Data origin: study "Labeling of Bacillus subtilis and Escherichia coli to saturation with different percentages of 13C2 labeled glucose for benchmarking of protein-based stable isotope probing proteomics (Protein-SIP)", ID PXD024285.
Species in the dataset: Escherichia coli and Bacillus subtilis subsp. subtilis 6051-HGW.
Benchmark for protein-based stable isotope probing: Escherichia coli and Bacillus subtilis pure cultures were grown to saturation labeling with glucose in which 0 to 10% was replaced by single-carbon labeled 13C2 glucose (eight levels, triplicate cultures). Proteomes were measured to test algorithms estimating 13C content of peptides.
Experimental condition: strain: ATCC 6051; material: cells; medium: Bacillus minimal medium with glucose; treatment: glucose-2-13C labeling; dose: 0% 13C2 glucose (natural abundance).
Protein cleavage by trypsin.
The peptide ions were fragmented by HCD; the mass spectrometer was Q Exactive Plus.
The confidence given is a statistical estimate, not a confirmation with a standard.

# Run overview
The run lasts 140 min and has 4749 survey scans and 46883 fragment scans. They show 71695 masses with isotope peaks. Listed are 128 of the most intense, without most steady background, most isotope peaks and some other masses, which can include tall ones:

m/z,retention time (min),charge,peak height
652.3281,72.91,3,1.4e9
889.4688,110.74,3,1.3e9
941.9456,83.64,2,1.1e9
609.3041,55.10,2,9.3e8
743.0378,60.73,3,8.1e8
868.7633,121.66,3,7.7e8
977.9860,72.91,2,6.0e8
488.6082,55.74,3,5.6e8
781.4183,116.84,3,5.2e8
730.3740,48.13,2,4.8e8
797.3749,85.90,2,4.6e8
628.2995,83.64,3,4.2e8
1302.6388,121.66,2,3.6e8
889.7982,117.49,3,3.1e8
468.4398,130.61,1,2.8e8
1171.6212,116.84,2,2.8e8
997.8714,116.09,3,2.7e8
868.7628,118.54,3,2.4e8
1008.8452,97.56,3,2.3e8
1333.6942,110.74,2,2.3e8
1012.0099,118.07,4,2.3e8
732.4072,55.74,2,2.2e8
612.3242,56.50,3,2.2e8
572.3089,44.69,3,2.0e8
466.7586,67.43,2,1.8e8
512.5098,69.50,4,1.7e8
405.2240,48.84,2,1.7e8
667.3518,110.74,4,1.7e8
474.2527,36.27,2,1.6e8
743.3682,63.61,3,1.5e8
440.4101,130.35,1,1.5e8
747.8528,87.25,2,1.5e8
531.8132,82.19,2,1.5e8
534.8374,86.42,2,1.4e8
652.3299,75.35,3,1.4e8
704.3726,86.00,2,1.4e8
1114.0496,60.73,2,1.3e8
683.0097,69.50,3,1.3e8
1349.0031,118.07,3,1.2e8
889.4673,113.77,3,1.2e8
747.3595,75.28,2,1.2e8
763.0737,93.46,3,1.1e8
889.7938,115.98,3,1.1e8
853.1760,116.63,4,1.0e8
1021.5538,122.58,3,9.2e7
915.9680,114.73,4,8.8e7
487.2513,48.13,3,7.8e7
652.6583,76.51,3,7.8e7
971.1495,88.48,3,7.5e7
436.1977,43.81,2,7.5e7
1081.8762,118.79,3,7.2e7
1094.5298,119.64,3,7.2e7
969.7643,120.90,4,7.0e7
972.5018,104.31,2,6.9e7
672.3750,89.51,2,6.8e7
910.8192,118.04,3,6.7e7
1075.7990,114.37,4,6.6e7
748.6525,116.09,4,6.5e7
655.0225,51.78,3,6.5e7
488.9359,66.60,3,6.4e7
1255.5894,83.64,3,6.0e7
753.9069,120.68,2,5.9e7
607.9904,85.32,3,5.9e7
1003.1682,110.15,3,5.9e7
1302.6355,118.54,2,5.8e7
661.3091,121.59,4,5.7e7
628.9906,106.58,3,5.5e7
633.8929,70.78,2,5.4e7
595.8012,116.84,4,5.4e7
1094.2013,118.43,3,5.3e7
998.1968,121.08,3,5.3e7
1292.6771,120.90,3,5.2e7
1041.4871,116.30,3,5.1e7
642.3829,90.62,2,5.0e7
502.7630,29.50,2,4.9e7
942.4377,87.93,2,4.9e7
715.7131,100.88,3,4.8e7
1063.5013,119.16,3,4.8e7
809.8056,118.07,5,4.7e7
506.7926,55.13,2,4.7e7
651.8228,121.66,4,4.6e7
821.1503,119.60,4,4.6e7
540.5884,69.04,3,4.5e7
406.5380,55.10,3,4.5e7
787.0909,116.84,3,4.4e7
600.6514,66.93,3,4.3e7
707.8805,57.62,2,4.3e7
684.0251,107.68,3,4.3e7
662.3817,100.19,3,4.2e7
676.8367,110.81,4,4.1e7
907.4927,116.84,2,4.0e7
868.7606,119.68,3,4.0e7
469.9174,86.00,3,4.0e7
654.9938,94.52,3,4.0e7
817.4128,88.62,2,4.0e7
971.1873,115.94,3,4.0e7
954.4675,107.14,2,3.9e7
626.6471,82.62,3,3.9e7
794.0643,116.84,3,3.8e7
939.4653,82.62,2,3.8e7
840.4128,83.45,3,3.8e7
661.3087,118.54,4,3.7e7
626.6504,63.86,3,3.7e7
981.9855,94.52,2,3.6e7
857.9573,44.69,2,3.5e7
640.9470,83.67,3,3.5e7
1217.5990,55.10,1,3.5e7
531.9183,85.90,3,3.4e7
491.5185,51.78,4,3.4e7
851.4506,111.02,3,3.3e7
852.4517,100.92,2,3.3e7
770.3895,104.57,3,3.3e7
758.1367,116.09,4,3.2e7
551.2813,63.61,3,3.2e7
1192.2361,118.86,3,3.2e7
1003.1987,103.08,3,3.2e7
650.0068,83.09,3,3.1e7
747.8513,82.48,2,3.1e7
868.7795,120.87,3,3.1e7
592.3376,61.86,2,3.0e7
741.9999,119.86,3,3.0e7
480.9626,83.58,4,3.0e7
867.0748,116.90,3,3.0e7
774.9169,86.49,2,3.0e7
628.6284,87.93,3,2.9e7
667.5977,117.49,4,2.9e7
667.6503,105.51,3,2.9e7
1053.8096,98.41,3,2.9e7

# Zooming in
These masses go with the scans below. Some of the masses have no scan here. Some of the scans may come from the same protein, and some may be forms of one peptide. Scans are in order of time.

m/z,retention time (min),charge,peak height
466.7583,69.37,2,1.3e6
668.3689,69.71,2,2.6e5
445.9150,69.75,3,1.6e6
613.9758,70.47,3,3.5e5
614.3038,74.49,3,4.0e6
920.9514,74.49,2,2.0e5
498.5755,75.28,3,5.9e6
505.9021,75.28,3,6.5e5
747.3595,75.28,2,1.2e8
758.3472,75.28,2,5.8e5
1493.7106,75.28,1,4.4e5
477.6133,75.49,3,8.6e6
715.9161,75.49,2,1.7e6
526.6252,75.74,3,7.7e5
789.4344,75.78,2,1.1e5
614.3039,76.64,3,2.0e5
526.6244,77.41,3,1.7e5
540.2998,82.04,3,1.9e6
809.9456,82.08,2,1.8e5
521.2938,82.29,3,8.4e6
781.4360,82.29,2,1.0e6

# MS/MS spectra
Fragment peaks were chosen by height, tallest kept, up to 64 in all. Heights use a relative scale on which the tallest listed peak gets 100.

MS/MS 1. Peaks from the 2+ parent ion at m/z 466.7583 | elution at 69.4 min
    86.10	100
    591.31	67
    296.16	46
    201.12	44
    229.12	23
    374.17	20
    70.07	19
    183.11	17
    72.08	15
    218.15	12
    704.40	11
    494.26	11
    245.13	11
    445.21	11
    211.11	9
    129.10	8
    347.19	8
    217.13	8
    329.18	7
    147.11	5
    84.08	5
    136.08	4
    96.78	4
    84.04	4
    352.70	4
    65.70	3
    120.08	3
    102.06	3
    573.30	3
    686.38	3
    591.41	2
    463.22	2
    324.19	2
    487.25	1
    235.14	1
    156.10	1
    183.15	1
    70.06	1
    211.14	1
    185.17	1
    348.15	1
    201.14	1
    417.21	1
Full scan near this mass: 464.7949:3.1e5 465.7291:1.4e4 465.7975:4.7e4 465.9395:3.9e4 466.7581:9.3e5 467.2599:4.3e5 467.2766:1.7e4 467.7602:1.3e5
Peptide matches: {"EVLPFEAK": "99%"}
From: Alkyl hydroperoxide reductase C (ahpC, P80239)
Peak identities: {"70.07": "imm P", "72.08": "imm V", "84.04": "imm E-H2O", "84.08": "imm K-NH3", "86.10": "imm L/I", "102.06": "a1+", "120.08": "imm F", "129.10": "y1-H2O+", "147.11": "y1+", "183.15": "internal LP-CO", "201.12": "a2+", "211.11": "b2-H2O+", "211.14": "internal LP", "217.13": "internal PF-CO", "218.15": "y2+", "229.12": "b2+", "245.13": "internal PF", "296.16": "y5++", "324.19": "b3-H2O+", "329.18": "y3-H2O+", "347.19": "y3+", "348.15": "internal FEA", "352.70": "y6++", "374.17": "internal PFE", "445.21": "internal PFEA", "487.25": "internal LPFE", "494.26": "y4+", "573.30": "y5-H2O+", "591.31": "y5+", "704.40": "y6+"}

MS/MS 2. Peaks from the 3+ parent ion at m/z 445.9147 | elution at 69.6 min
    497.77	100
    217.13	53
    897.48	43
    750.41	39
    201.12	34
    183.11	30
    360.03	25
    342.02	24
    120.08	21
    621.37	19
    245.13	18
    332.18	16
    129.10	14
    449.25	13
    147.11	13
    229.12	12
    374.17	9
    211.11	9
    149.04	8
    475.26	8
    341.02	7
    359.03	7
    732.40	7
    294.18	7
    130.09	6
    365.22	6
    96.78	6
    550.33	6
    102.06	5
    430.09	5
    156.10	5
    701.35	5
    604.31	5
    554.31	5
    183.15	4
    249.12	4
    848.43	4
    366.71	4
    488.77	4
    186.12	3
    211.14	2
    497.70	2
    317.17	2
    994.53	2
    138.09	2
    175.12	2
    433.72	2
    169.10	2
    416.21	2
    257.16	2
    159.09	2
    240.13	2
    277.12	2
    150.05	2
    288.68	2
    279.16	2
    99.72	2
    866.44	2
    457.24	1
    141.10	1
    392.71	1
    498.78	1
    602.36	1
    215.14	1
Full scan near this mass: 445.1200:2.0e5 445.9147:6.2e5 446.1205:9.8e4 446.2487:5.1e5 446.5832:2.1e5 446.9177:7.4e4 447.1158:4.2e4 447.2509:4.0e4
Compared with scan 1, this peptide measures about 403.22 Da heavier. Recurring here: scan 1's b2+ and y1+. Moved by the same mass, divided by the ion's charge: that scan's y2+ to 621.37 (y5+ here), y3+ to 750.41 (y6+ here), y4+ to 897.48 (y7+ here), y5+ to 994.53 (y8+ here), y5++ to 497.77 (y8++ here).
Peptide matches: {"EVLPFEAK[Carbamidomethyl]AFK": "90%"}
From: Alkyl hydroperoxide reductase C (ahpC, P80239)
Peak identities: {"102.06": "a1+", "120.08": "imm F", "129.10": "y1-H2O+", "130.09": "y1-NH3+", "147.11": "y1+", "183.11": "y3++", "183.15": "internal LP-CO", "201.12": "a2+", "211.11": "b2-H2O+", "211.14": "internal LP", "217.13": "internal PF-CO", "229.12": "b2+", "245.13": "internal PF", "249.12": "internal FE-CO", "257.16": "internal AK[Carbamidomethyl]", "277.12": "internal FE", "294.18": "y2+", "332.18": "y8+++", "365.22": "y3+", "366.71": "y6-H2O++", "374.17": "internal PFE", "449.25": "y7++", "457.24": "internal EAK[Carbamidomethyl]A", "488.77": "y8-H2O++", "497.77": "y8++", "550.33": "y4+", "554.31": "y9++", "621.37": "y5+", "732.40": "y6-H2O+", "750.41": "y6+", "897.48": "y7+", "994.53": "y8+"}

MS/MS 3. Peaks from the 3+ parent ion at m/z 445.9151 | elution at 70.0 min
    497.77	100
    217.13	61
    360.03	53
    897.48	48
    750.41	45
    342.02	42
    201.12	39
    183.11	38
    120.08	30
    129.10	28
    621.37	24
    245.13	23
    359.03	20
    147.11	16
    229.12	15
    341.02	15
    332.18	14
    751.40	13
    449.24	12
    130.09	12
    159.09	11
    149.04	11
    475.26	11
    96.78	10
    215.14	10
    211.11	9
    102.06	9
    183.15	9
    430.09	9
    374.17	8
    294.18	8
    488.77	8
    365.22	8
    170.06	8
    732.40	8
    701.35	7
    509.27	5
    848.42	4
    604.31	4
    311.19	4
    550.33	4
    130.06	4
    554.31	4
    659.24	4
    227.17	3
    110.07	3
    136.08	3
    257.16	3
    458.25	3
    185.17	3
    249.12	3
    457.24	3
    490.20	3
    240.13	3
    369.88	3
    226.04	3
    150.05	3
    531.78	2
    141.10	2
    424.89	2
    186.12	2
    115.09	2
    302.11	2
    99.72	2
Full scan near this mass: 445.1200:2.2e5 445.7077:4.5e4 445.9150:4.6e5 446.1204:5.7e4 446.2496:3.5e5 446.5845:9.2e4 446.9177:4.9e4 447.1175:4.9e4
The same precursor as scan 2 and at about the same time. The peaks in common include scan 2's y4+, y5+, y6+, y7+, y7++, y8++, y8+++ and y9++.
Peptide matches: {"EVLPFEAK[Carbamidomethyl]AFK": "90%"}
From: Alkyl hydroperoxide reductase C (ahpC, P80239)
Peak identities: {"102.06": "a1+", "120.08": "imm F", "129.10": "y1-H2O+", "130.09": "y1-NH3+", "147.11": "y1+", "183.11": "y3++", "201.12": "a2+", "211.11": "b2-H2O+", "217.13": "internal PF-CO", "229.12": "b2+", "245.13": "internal PF", "257.16": "internal AK[Carbamidomethyl]", "294.18": "y2+", "311.19": "y5++", "332.18": "y8+++", "365.22": "y3+", "369.88": "y9+++", "374.17": "internal PFE", "449.24": "y7++", "457.24": "internal EAK[Carbamidomethyl]A", "475.26": "internal AK[Carbamidomethyl]AF", "488.77": "y8-H2O++", "497.77": "y8++", "550.33": "y4+", "554.31": "y9++", "621.37": "y5+", "732.40": "y6-H2O+", "750.41": "y6+", "897.48": "y7+"}

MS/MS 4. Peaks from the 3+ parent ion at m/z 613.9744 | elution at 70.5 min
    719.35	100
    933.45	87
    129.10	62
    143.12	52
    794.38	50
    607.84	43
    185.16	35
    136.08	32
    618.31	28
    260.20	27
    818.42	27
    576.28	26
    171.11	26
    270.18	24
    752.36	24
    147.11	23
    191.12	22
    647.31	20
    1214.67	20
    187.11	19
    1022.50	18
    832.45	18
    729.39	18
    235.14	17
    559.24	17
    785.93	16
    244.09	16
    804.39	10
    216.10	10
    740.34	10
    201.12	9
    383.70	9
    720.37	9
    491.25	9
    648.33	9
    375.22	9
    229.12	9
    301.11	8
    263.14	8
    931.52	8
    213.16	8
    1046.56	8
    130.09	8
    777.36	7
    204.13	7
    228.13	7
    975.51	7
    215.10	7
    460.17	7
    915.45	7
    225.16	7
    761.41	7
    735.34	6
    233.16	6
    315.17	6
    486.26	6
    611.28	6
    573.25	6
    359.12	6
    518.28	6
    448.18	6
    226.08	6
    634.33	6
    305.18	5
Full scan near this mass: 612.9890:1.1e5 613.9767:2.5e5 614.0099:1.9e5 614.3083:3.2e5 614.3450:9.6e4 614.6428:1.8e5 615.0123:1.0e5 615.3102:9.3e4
Peptide matches: {"AFKNGEFIDVTNEDLK": "99%"}
From: Alkyl hydroperoxide reductase C (ahpC, P80239)
Peak identities: {"129.10": "y1-H2O+", "130.09": "y1-NH3+", "147.11": "y1+", "191.12": "a2+", "260.20": "y2+", "301.11": "internal NGE", "315.17": "internal VTN", "359.12": "internal NED", "375.22": "y3+", "448.18": "internal NGEF", "460.17": "internal TNED", "486.26": "y4-H2O+", "518.28": "b5+", "618.31": "y5+", "647.31": "b6+", "719.35": "y6+", "777.36": "b7-NH3+", "794.38": "b7+", "818.42": "y7+", "915.45": "y8-H2O+", "933.45": "y8+", "1022.50": "b9+"}
Likely interfering peptide: GIVLNEPSVVALDKNSGK, charge 3, m/z 614.01; its peaks: b2+ 171.11, y2+ 204.13, b3+ 270.18, y6+ 648.33, y8+ 832.45, y9+ 931.52, y12+ 1214.67

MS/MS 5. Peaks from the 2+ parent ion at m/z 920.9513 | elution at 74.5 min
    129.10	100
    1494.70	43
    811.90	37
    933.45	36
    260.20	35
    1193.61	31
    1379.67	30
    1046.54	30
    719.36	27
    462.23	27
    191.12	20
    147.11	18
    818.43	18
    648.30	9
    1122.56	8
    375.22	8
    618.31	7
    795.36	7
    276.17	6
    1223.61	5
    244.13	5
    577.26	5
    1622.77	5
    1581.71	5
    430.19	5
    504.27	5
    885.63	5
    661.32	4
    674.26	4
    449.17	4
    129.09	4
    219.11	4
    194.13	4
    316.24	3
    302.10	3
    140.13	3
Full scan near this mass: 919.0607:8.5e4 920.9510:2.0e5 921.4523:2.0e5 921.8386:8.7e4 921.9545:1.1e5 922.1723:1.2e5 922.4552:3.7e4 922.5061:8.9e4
Compared with scan 4, this peptide measures about 0.99 Da heavier. Recurring here: that scan's y1+, y2+, y3+, y5+, y6+, y7+ and y8+. Moved by the same mass: scan 4's b6+ to 648.30, b7+ to 795.36.
Peptide matches: {"AFKN[Deamidated]GEFIDVTNEDLK": "99%"}
From: Alkyl hydroperoxide reductase C (ahpC, P80239)
Peak identities: {"129.10": "y1-H2O+", "147.11": "y1+", "191.12": "a2+", "219.11": "b2+", "244.13": "internal KN[Deamidated]", "260.20": "y2+", "276.17": "internal FK", "302.10": "internal N[Deamidated]GE", "375.22": "y3+", "430.19": "internal KN[Deamidated]GE", "449.17": "internal N[Deamidated]GEF", "462.23": "b4+", "504.27": "y4+", "618.31": "y5+", "648.30": "b6+", "719.36": "y6+", "795.36": "b7+", "811.90": "y14++", "818.43": "y7+", "933.45": "y8+", "1046.54": "y9+", "1122.56": "b10+", "1193.61": "y10+", "1223.61": "b11+", "1379.67": "y12+", "1494.70": "y13+", "1581.71": "b14+", "1622.77": "y14+"}

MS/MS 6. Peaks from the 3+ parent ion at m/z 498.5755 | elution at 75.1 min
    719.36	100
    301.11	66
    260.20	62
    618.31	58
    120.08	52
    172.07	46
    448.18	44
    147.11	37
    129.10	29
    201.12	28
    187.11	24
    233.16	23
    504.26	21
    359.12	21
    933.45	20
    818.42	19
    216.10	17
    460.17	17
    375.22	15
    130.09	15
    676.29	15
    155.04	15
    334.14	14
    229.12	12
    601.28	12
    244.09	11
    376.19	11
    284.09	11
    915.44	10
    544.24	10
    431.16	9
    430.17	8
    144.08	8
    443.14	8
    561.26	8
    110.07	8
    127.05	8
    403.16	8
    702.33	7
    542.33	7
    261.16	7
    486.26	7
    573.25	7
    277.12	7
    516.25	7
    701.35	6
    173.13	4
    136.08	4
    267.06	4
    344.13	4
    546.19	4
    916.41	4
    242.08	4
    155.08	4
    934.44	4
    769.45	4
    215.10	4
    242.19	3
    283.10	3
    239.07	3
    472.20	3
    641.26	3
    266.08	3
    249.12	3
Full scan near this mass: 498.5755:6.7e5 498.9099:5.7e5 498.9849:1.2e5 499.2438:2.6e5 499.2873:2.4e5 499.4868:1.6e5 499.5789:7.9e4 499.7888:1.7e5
Compared with scan 4, this peptide measures about 346.20 Da lighter. Recurring here: scan 4's y1+, y2+, y3+, y5+, y6+, y7+ and y8+. Shifted by that mass: scan 4's b6+ to 301.11 (b3+ here), b7+ to 448.18 (b4+ here), b9+ to 676.29 (b6+ here).
Peptide matches: {"NGEFIDVTNEDLK": "99%"}
From: Alkyl hydroperoxide reductase C (ahpC, P80239)
Peak identities: {"120.08": "imm F", "129.10": "y1-H2O+", "130.09": "y1-NH3+", "144.08": "a2+", "147.11": "y1+", "155.04": "b2-NH3+", "172.07": "b2+", "173.13": "internal VT-CO", "187.11": "internal DV-CO", "201.12": "internal VT", "215.10": "internal DV", "216.10": "internal TN", "229.12": "internal ID", "233.16": "internal FI-CO", "242.19": "y2-H2O+", "244.09": "internal NE", "249.12": "internal EF-CO", "260.20": "y2+", "261.16": "internal FI", "277.12": "internal EF", "283.10": "b3-H2O+", "284.09": "b3-NH3+", "301.11": "b3+", "334.14": "internal GEF", "359.12": "internal NED", "375.22": "y3+", "376.19": "internal FID", "430.17": "b4-H2O+", "431.16": "b4-NH3+", "448.18": "b4+", "460.17": "internal TNED", "472.20": "internal NEDL", "486.26": "y4-H2O+", "504.26": "y4+", "544.24": "b5-NH3+", "561.26": "b5+", "601.28": "y5-NH3+", "618.31": "y5+", "676.29": "b6+", "702.33": "y6-NH3+", "719.36": "y6+", "818.42": "y7+", "915.44": "y8-H2O+", "933.45": "y8+"}

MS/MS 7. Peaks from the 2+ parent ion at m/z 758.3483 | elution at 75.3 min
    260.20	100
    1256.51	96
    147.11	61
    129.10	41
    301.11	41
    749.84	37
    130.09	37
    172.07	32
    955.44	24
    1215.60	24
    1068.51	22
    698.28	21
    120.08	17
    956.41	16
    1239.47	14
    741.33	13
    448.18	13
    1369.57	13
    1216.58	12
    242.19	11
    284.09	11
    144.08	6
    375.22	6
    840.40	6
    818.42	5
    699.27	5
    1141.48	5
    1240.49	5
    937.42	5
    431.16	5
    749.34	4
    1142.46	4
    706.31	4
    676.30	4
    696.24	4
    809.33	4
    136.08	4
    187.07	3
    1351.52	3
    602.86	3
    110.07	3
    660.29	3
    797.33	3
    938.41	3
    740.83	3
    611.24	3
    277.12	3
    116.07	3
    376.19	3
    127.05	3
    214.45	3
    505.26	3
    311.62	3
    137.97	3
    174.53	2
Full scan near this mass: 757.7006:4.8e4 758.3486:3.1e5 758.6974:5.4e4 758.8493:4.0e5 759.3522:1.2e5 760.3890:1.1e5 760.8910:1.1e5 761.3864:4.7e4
Relative to scan 6, the neutral mass is about 21.98 Da heavier. The peaks in common include scan 6's b2+, b3+, b4+, y1+, y2+, y3+ and y7+. Shifted by that mass: that scan's b6+ to 698.28, y8+ to 955.44.
Peptide matches: {"NGEFIDVTNEDLK with a sodium ion in place of a proton (+21.982 Da) (unlocalised)": "90%"}
From: Alkyl hydroperoxide reductase C (ahpC, P80239)
Peak identities: {"120.08": "imm F", "129.10": "y1-H2O+", "130.09": "y1-NH3+", "144.08": "a2+", "147.11": "y1+", "172.07": "b2+", "187.07": "internal GE", "242.19": "y2-H2O+", "260.20": "y2+", "277.12": "internal EF", "284.09": "b3-NH3+", "301.11": "b3+", "375.22": "y3+", "431.16": "b4-NH3+", "448.18": "b4+", "698.28": "b6+", "749.34": "prec-H2O++", "749.84": "prec-NH3++", "797.33": "b7+", "818.42": "y7+", "937.42": "y8-H2O+", "938.41": "y8-NH3+", "955.44": "y8+", "1068.51": "y9+", "1141.48": "b10+", "1215.60": "y10+", "1239.47": "b11-NH3+", "1256.51": "b11+", "1369.57": "b12+"}

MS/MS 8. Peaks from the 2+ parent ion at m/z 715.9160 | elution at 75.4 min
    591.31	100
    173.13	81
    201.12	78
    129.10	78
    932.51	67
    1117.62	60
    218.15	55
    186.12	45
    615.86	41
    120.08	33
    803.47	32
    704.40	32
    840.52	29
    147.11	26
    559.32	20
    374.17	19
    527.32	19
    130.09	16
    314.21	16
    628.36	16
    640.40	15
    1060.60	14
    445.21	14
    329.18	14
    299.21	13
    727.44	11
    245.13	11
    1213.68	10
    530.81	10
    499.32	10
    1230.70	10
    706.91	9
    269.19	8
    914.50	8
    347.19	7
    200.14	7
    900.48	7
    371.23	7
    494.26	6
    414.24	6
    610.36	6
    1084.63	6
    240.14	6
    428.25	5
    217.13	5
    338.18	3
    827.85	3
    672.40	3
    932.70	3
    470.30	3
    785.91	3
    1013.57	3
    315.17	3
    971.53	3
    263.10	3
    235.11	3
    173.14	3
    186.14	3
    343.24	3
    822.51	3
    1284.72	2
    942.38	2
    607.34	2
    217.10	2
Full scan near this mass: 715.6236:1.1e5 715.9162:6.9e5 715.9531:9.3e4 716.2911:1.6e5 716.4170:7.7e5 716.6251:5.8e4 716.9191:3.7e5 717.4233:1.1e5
Relative to scan 1, this peptide measures about 498.32 Da heavier. Recurring here: scan 1's y1+, y2+, y3+, y4+, y5+ and y6+. Shifted by that mass: scan 1's b2+ to 727.44 (b7+ here).
Peptide matches: {"SLIGKEVLPFEAK": "99%"}
From: Alkyl hydroperoxide reductase C (ahpC, P80239)
Peak identities: {"120.08": "imm F", "129.10": "y1-H2O+", "130.09": "y1-NH3+", "147.11": "y1+", "173.13": "a2+", "186.12": "internal GK", "200.14": "y2-H2O+", "201.12": "b2+", "217.13": "internal PF-CO", "218.15": "y2+", "245.13": "internal PF", "299.21": "internal IGK", "314.21": "b3+", "315.17": "internal GKE", "329.18": "y3-H2O+", "347.19": "y3+", "371.23": "b4+", "374.17": "internal PFE", "414.24": "internal GKEV", "428.25": "internal IGKE", "445.21": "internal PFEA", "470.30": "internal KEVL", "494.26": "y4+", "499.32": "b5+", "530.81": "y9++", "559.32": "y10++", "591.31": "y5+", "607.34": "b11++", "610.36": "b6-H2O+", "615.86": "y11++", "628.36": "b6+", "672.40": "y12++", "704.40": "y6+", "706.91": "prec-H2O++", "727.44": "b7+", "803.47": "y7+", "822.51": "b8-H2O+", "840.52": "b8+", "914.50": "y8-H2O+", "932.51": "y8+", "1060.60": "y9+", "1117.62": "y10+", "1213.68": "b11+", "1230.70": "y11+", "1284.72": "b12+"}

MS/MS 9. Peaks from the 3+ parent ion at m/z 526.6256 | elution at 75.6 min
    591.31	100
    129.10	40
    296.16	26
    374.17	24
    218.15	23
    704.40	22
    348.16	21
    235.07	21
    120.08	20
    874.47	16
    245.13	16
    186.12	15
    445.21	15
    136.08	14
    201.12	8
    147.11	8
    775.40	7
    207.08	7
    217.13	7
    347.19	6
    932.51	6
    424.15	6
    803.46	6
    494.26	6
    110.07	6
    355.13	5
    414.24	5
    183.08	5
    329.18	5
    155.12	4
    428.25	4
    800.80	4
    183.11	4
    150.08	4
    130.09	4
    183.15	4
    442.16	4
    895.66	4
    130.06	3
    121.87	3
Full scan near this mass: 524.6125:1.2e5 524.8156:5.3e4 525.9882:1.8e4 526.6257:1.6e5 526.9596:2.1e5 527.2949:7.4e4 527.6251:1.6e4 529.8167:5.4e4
Compared with scan 8, this peptide measures about 147.04 Da heavier. The peaks in common include that scan's y1+, y2+, y3+, y4+, y5+, y6+, y7+ and y8+. Shifted by that mass: scan 8's b2+ to 348.16 (b3+ here), b6+ to 775.40 (b7+ here), b7+ to 874.47 (b8+ here).
Peptide matches: {"M[Oxidation]SLIGKEVLPFEAK": "99%"}
From: Alkyl hydroperoxide reductase C (ahpC, P80239)
Peak identities: {"120.08": "imm F", "129.10": "y1-H2O+", "130.09": "y1-NH3+", "147.11": "y1+", "186.12": "internal GK", "201.12": "y2-NH3+", "207.08": "a2+", "217.13": "internal PF-CO", "218.15": "y2+", "235.07": "b2+", "245.13": "internal PF", "296.16": "y5++", "329.18": "y3-H2O+", "347.19": "y3+", "348.16": "b3+", "374.17": "internal PFE", "414.24": "internal GKEV", "428.25": "internal IGKE", "445.21": "internal PFEA", "494.26": "y4+", "591.31": "y5+", "704.40": "y6+", "775.40": "b7+", "803.46": "y7+", "874.47": "b8+", "932.51": "y8+"}

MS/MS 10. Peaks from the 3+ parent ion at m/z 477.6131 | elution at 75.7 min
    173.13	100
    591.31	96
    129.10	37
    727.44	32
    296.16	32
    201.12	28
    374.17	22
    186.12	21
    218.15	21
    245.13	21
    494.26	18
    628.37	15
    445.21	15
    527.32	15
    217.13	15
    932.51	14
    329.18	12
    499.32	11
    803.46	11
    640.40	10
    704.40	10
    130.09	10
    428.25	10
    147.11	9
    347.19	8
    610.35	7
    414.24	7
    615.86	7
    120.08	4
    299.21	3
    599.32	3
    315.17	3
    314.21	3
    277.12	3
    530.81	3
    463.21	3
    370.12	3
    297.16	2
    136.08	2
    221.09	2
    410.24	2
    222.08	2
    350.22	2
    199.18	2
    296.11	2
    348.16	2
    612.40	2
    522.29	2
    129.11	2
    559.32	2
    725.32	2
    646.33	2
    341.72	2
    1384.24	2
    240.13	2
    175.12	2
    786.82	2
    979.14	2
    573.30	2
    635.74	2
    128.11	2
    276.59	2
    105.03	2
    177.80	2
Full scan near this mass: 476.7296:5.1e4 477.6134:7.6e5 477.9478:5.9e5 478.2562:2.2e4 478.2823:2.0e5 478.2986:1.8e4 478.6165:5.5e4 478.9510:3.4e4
The same neutral mass as scan 8, at another charge and at about the same time. Shared peaks include that scan's y4+, y5+, y6+, y7+, y8+, y9++, y10++ and y11++.
Peptide matches: {"SLIGKEVLPFEAK": "99%"}
From: Alkyl hydroperoxide reductase C (ahpC, P80239)
Peak identities: {"120.08": "imm F", "129.10": "y1-H2O+", "130.09": "y1-NH3+", "147.11": "y1+", "173.13": "a2+", "186.12": "internal GK", "201.12": "b2+", "217.13": "internal PF-CO", "218.15": "y2+", "245.13": "internal PF", "277.12": "internal FE", "296.16": "y5++", "297.16": "internal GKE-H2O", "299.21": "internal IGK", "314.21": "b3+", "315.17": "internal GKE", "329.18": "y3-H2O+", "347.19": "y3+", "374.17": "internal PFE", "414.24": "internal GKEV", "428.25": "internal IGKE", "445.21": "internal PFEA", "494.26": "y4+", "499.32": "b5+", "522.29": "y9-NH3++", "530.81": "y9++", "559.32": "y10++", "573.30": "y5-H2O+", "591.31": "y5+", "610.35": "b6-H2O+", "615.86": "y11++", "628.37": "b6+", "704.40": "y6+", "727.44": "b7+", "803.46": "y7+", "932.51": "y8+"}

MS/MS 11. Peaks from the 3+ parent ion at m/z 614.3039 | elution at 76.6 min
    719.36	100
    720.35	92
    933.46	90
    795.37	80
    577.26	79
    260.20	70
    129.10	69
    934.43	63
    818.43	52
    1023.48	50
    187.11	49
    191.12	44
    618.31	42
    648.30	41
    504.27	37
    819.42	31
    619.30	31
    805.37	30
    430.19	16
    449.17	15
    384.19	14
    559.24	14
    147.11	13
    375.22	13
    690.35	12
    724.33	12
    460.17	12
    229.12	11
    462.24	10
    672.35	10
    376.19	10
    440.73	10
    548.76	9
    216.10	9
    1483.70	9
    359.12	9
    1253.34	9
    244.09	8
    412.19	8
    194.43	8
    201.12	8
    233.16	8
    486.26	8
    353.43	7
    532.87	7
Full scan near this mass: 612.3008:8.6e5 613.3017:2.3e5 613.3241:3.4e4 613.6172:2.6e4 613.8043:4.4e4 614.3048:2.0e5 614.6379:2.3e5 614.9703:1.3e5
The same neutral mass as scan 5, in a different charge state, but 2 min later. Shared peaks include scan 5's y1+, y2+, y3+, y4+, y5+, y6+, y7+ and y8+.
Peptide matches: {"AFKN[Deamidated]GEFIDVTNEDLK": "95%"}
From: Alkyl hydroperoxide reductase C (ahpC, P80239)
Peak identities: {"129.10": "y1-H2O+", "147.11": "y1+", "191.12": "a2+", "201.12": "internal VT", "216.10": "internal TN", "229.12": "internal ID", "244.09": "internal NE", "260.20": "y2+", "359.12": "internal NED", "375.22": "y3+", "376.19": "internal FID", "430.19": "internal KN[Deamidated]GE", "449.17": "internal N[Deamidated]GEF", "460.17": "internal TNED", "462.24": "b4+", "486.26": "y4-H2O+", "504.27": "y4+", "618.31": "y5+", "648.30": "b6+", "719.36": "y6+", "795.37": "b7+", "818.43": "y7+", "933.46": "y8+", "1023.48": "b9+"}

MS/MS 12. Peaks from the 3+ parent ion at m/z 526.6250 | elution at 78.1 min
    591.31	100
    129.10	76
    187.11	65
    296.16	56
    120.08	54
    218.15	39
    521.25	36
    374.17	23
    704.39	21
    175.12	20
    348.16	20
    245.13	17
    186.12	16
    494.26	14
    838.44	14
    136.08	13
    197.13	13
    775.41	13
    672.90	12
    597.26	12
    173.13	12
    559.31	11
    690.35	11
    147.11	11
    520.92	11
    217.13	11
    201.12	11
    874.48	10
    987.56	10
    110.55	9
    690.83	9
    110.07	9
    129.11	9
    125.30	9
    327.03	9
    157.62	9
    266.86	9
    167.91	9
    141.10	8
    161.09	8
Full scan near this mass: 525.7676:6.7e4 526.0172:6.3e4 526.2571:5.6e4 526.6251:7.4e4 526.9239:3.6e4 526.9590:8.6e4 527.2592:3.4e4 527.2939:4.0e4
The same precursor as scan 9, but 2 min later. The peaks in common include that scan's b7+, b8+, y1+, y2+, y4+, y5+, y5++ and y6+.
Peptide matches: {"M[Oxidation]SLIGKEVLPFEAK": "99%"}
From: Alkyl hydroperoxide reductase C (ahpC, P80239)
Peak identities: {"120.08": "imm F", "129.10": "y1-H2O+", "147.11": "y1+", "186.12": "internal GK", "201.12": "y2-NH3+", "217.13": "internal PF-CO", "218.15": "y2+", "245.13": "internal PF", "296.16": "y5++", "348.16": "b3+", "374.17": "internal PFE", "494.26": "y4+", "559.31": "y10++", "591.31": "y5+", "704.39": "y6+", "775.41": "b7+", "874.48": "b8+", "987.56": "b9+"}

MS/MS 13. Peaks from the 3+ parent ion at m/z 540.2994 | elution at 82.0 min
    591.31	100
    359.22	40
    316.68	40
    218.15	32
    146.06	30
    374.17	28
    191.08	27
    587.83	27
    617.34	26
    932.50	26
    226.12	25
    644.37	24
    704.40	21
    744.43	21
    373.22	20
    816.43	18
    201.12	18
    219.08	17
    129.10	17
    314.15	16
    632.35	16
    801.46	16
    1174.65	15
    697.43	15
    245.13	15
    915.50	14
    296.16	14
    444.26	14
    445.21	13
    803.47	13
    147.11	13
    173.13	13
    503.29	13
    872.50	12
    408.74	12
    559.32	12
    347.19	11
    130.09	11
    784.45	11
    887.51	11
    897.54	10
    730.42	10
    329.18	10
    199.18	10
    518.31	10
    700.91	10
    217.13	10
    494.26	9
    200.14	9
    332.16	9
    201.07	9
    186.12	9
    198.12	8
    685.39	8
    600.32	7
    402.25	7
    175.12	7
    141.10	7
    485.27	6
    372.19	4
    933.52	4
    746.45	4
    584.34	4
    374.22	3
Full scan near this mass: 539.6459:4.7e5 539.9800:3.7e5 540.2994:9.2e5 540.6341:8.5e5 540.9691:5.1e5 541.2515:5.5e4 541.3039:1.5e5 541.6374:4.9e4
Compared with scan 9, this peptide measures about 41.02 Da heavier. Shared peaks include that scan's y2+, y3+, y4+, y5+, y5++, y6+, y7+ and y8+. Moved by the same mass: scan 9's b7+ to 816.43, b8+ to 915.50.
Peptide matches: {"MSLIGK[Carbamidomethyl]EVLPFEAK": "90%"}
From: Alkyl hydroperoxide reductase C (ahpC, P80239)
Peak identities: {"129.10": "y1-H2O+", "130.09": "y1-NH3+", "147.11": "y1+", "191.08": "a2+", "200.14": "y2-H2O+", "201.07": "b2-H2O+", "201.12": "y2-NH3+", "217.13": "internal PF-CO", "218.15": "y2+", "219.08": "b2+", "245.13": "internal PF", "296.16": "y5++", "314.15": "b3-H2O+", "329.18": "y3-H2O+", "332.16": "b3+", "347.19": "y3+", "372.19": "internal GK[Carbamidomethyl]E", "374.17": "internal PFE", "445.21": "internal PFEA", "485.27": "internal IGK[Carbamidomethyl]E", "494.26": "y4+", "559.32": "y9++", "587.83": "y10++", "591.31": "y5+", "644.37": "y11++", "700.91": "y12++", "704.40": "y6+", "744.43": "y13++", "803.47": "y7+", "816.43": "b7+", "915.50": "b8+", "932.50": "y8+", "1174.65": "y10+"}

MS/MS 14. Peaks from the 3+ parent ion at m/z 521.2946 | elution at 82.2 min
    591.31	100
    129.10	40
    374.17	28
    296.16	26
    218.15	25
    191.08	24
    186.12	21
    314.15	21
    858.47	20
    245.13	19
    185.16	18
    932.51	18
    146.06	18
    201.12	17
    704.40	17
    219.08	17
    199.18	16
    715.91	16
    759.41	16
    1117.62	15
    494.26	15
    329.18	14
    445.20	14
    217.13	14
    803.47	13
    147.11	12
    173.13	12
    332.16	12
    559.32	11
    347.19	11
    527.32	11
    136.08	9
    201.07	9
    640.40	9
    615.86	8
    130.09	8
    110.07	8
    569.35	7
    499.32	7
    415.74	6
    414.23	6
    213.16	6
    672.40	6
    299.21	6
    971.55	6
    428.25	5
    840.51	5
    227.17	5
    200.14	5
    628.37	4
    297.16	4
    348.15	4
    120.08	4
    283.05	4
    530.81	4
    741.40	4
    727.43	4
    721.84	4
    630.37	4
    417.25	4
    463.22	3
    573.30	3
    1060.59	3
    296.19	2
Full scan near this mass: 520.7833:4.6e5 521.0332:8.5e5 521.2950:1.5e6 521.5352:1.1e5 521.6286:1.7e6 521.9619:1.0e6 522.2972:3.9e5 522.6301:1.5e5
Compared with scan 13, the neutral mass is about 57.01 Da lighter. Recurring here: that scan's y2+, y3+, y4+, y5+, y5++, y6+, y7+ and y8+. Moved by the same mass, divided by the ion's charge: that scan's b7+ to 759.41, b8+ to 858.47, y9++ to 530.81, y10+ to 1117.62, y10++ to 559.32.
Peptide matches: {"MSLIGKEVLPFEAK": "99%"}
From: Alkyl hydroperoxide reductase C (ahpC, P80239)
Peak identities: {"120.08": "imm F", "129.10": "y1-H2O+", "130.09": "y1-NH3+", "147.11": "y1+", "185.16": "internal VL-CO", "186.12": "internal GK", "191.08": "a2+", "199.18": "internal LI-CO", "200.14": "y2-H2O+", "201.07": "b2-H2O+", "201.12": "y2-NH3+", "213.16": "internal VL", "217.13": "internal PF-CO", "218.15": "y2+", "219.08": "b2+", "227.17": "internal LI", "245.13": "internal PF", "296.16": "y5++", "299.21": "internal IGK", "314.15": "b3-H2O+", "329.18": "y3-H2O+", "332.16": "b3+", "347.19": "y3+", "348.15": "internal FEA", "374.17": "internal PFE", "414.23": "internal GKEV", "428.25": "internal IGKE", "445.20": "internal PFEA", "494.26": "y4+", "530.81": "y9++", "559.32": "y10++", "573.30": "y5-H2O+", "591.31": "y5+", "615.86": "y11++", "630.37": "b6+", "672.40": "y12++", "704.40": "y6+", "715.91": "y13++", "741.40": "b7-H2O+", "759.41": "b7+", "803.47": "y7+", "858.47": "b8+", "932.51": "y8+", "971.55": "b9+", "1060.59": "y9+", "1117.62": "y10+"}

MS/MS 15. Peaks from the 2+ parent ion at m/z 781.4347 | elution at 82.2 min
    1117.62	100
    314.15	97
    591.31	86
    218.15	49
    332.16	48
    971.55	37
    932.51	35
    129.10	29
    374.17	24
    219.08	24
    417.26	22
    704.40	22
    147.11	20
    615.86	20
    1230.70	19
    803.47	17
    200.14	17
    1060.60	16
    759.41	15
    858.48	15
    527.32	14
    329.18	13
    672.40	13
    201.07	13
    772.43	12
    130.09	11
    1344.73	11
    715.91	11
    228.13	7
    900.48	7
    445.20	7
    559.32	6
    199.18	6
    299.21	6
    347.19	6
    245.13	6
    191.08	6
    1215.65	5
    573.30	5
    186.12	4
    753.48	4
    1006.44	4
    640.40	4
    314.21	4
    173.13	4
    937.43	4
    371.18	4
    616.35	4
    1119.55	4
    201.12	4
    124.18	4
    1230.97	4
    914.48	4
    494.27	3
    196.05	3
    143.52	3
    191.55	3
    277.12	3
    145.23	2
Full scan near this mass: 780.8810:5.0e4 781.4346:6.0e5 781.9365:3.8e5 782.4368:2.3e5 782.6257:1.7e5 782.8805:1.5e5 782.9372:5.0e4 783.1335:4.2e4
The same neutral mass as scan 14, at another charge and at about the same time. Shared peaks include scan 14's y7+, y8+, y9+, y10+, y10++, y11++, y12++ and y13++.
Peptide matches: {"MSLIGKEVLPFEAK": "99%"}
From: Alkyl hydroperoxide reductase C (ahpC, P80239)
Peak identities: {"129.10": "y1-H2O+", "130.09": "y1-NH3+", "147.11": "y1+", "186.12": "internal GK", "191.08": "a2+", "200.14": "y2-H2O+", "201.07": "b2-H2O+", "201.12": "y2-NH3+", "218.15": "y2+", "219.08": "b2+", "245.13": "internal PF", "277.12": "internal FE", "299.21": "internal IGK", "314.15": "b3-H2O+", "314.21": "internal SLI", "329.18": "y3-H2O+", "332.16": "b3+", "347.19": "y3+", "374.17": "internal PFE", "559.32": "y10++", "573.30": "y5-H2O+", "591.31": "y5+", "615.86": "y11++", "672.40": "y12++", "704.40": "y6+", "715.91": "y13++", "759.41": "b7+", "772.43": "prec-H2O++", "803.47": "y7+", "858.48": "b8+", "932.51": "y8+", "971.55": "b9+", "1060.60": "y9+", "1117.62": "y10+", "1230.70": "y11+", "1344.73": "b12+"}

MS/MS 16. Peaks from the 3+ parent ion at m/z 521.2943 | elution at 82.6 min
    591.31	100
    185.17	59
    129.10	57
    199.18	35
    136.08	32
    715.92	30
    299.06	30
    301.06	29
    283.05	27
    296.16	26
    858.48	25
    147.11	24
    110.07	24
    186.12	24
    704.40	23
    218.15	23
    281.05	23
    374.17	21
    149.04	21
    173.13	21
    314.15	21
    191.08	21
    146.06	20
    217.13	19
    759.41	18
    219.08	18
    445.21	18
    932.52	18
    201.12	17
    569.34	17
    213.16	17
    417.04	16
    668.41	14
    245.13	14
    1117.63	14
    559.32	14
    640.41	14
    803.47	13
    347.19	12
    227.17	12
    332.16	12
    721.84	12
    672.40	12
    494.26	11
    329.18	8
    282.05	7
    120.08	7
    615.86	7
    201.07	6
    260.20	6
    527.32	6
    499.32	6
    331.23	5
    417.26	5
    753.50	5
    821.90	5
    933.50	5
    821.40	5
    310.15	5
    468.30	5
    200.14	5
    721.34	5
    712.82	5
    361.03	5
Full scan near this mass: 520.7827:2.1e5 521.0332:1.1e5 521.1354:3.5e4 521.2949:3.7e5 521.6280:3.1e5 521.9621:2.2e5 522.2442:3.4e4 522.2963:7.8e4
The same precursor as scan 14 and at about the same time. Recurring here: scan 14's y6+, y7+, y8+, y10+, y10++, y11++, y12++ and y13++.
Peptide matches: {"MSLIGKEVLPFEAK": "99%"}
From: Alkyl hydroperoxide reductase C (ahpC, P80239)
Peak identities: {"120.08": "imm F", "129.10": "y1-H2O+", "147.11": "y1+", "185.17": "internal VL-CO", "186.12": "internal GK", "191.08": "a2+", "199.18": "internal LI-CO", "200.14": "y2-H2O+", "201.07": "b2-H2O+", "201.12": "y2-NH3+", "213.16": "internal VL", "217.13": "internal PF-CO", "218.15": "y2+", "219.08": "b2+", "227.17": "internal LI", "245.13": "internal PF", "296.16": "y5++", "314.15": "b3-H2O+", "329.18": "y3-H2O+", "332.16": "b3+", "347.19": "y3+", "374.17": "internal PFE", "445.21": "internal PFEA", "494.26": "y4+", "559.32": "y10++", "591.31": "y5+", "615.86": "y11++", "672.40": "y12++", "704.40": "y6+", "715.92": "y13++", "759.41": "b7+", "803.47": "y7+", "858.48": "b8+", "932.52": "y8+", "1117.63": "y10+"}

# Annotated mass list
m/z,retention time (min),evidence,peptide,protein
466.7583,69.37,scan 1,EVLPFEAK,ahpC
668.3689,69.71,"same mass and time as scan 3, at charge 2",EVLPFEAK[Carbamidomethyl]AFK,ahpC
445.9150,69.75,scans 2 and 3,EVLPFEAK[Carbamidomethyl]AFK,ahpC
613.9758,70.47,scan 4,AFKNGEFIDVTNEDLK,ahpC
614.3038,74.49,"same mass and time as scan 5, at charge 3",AFKN[Deamidated]GEFIDVTNEDLK,ahpC
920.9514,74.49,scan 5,AFKN[Deamidated]GEFIDVTNEDLK,ahpC
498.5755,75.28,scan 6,NGEFIDVTNEDLK,ahpC
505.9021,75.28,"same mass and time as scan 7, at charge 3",NGEFIDVTNEDLK with a sodium ion in place of a proton (+21.982 Da) (unlocalised),ahpC
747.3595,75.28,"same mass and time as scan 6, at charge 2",NGEFIDVTNEDLK,ahpC
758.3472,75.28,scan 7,NGEFIDVTNEDLK with a sodium ion in place of a proton (+21.982 Da) (unlocalised),ahpC
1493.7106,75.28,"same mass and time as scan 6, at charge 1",NGEFIDVTNEDLK,ahpC
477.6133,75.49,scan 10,SLIGKEVLPFEAK,ahpC
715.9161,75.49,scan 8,SLIGKEVLPFEAK,ahpC
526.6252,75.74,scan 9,M[Oxidation]SLIGKEVLPFEAK,ahpC
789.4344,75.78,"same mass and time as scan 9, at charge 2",M[Oxidation]SLIGKEVLPFEAK,ahpC
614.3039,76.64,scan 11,AFKN[Deamidated]GEFIDVTNEDLK,ahpC
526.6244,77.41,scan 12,M[Oxidation]SLIGKEVLPFEAK,ahpC
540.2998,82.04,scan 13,MSLIGK[Carbamidomethyl]EVLPFEAK,ahpC
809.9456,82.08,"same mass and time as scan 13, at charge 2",MSLIGK[Carbamidomethyl]EVLPFEAK,ahpC
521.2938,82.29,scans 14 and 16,MSLIGKEVLPFEAK,ahpC
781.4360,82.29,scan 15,MSLIGKEVLPFEAK,ahpC

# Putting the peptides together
- Scans 1, 2, 3, 4, 5, 6, 7, 8, 9, 10, 11, 12, 13, 14, 15 and 16: 6 peptides of Alkyl hydroperoxide reductase C (ahpC, P80239). These scans cover residues 1-30 of its 187 residues.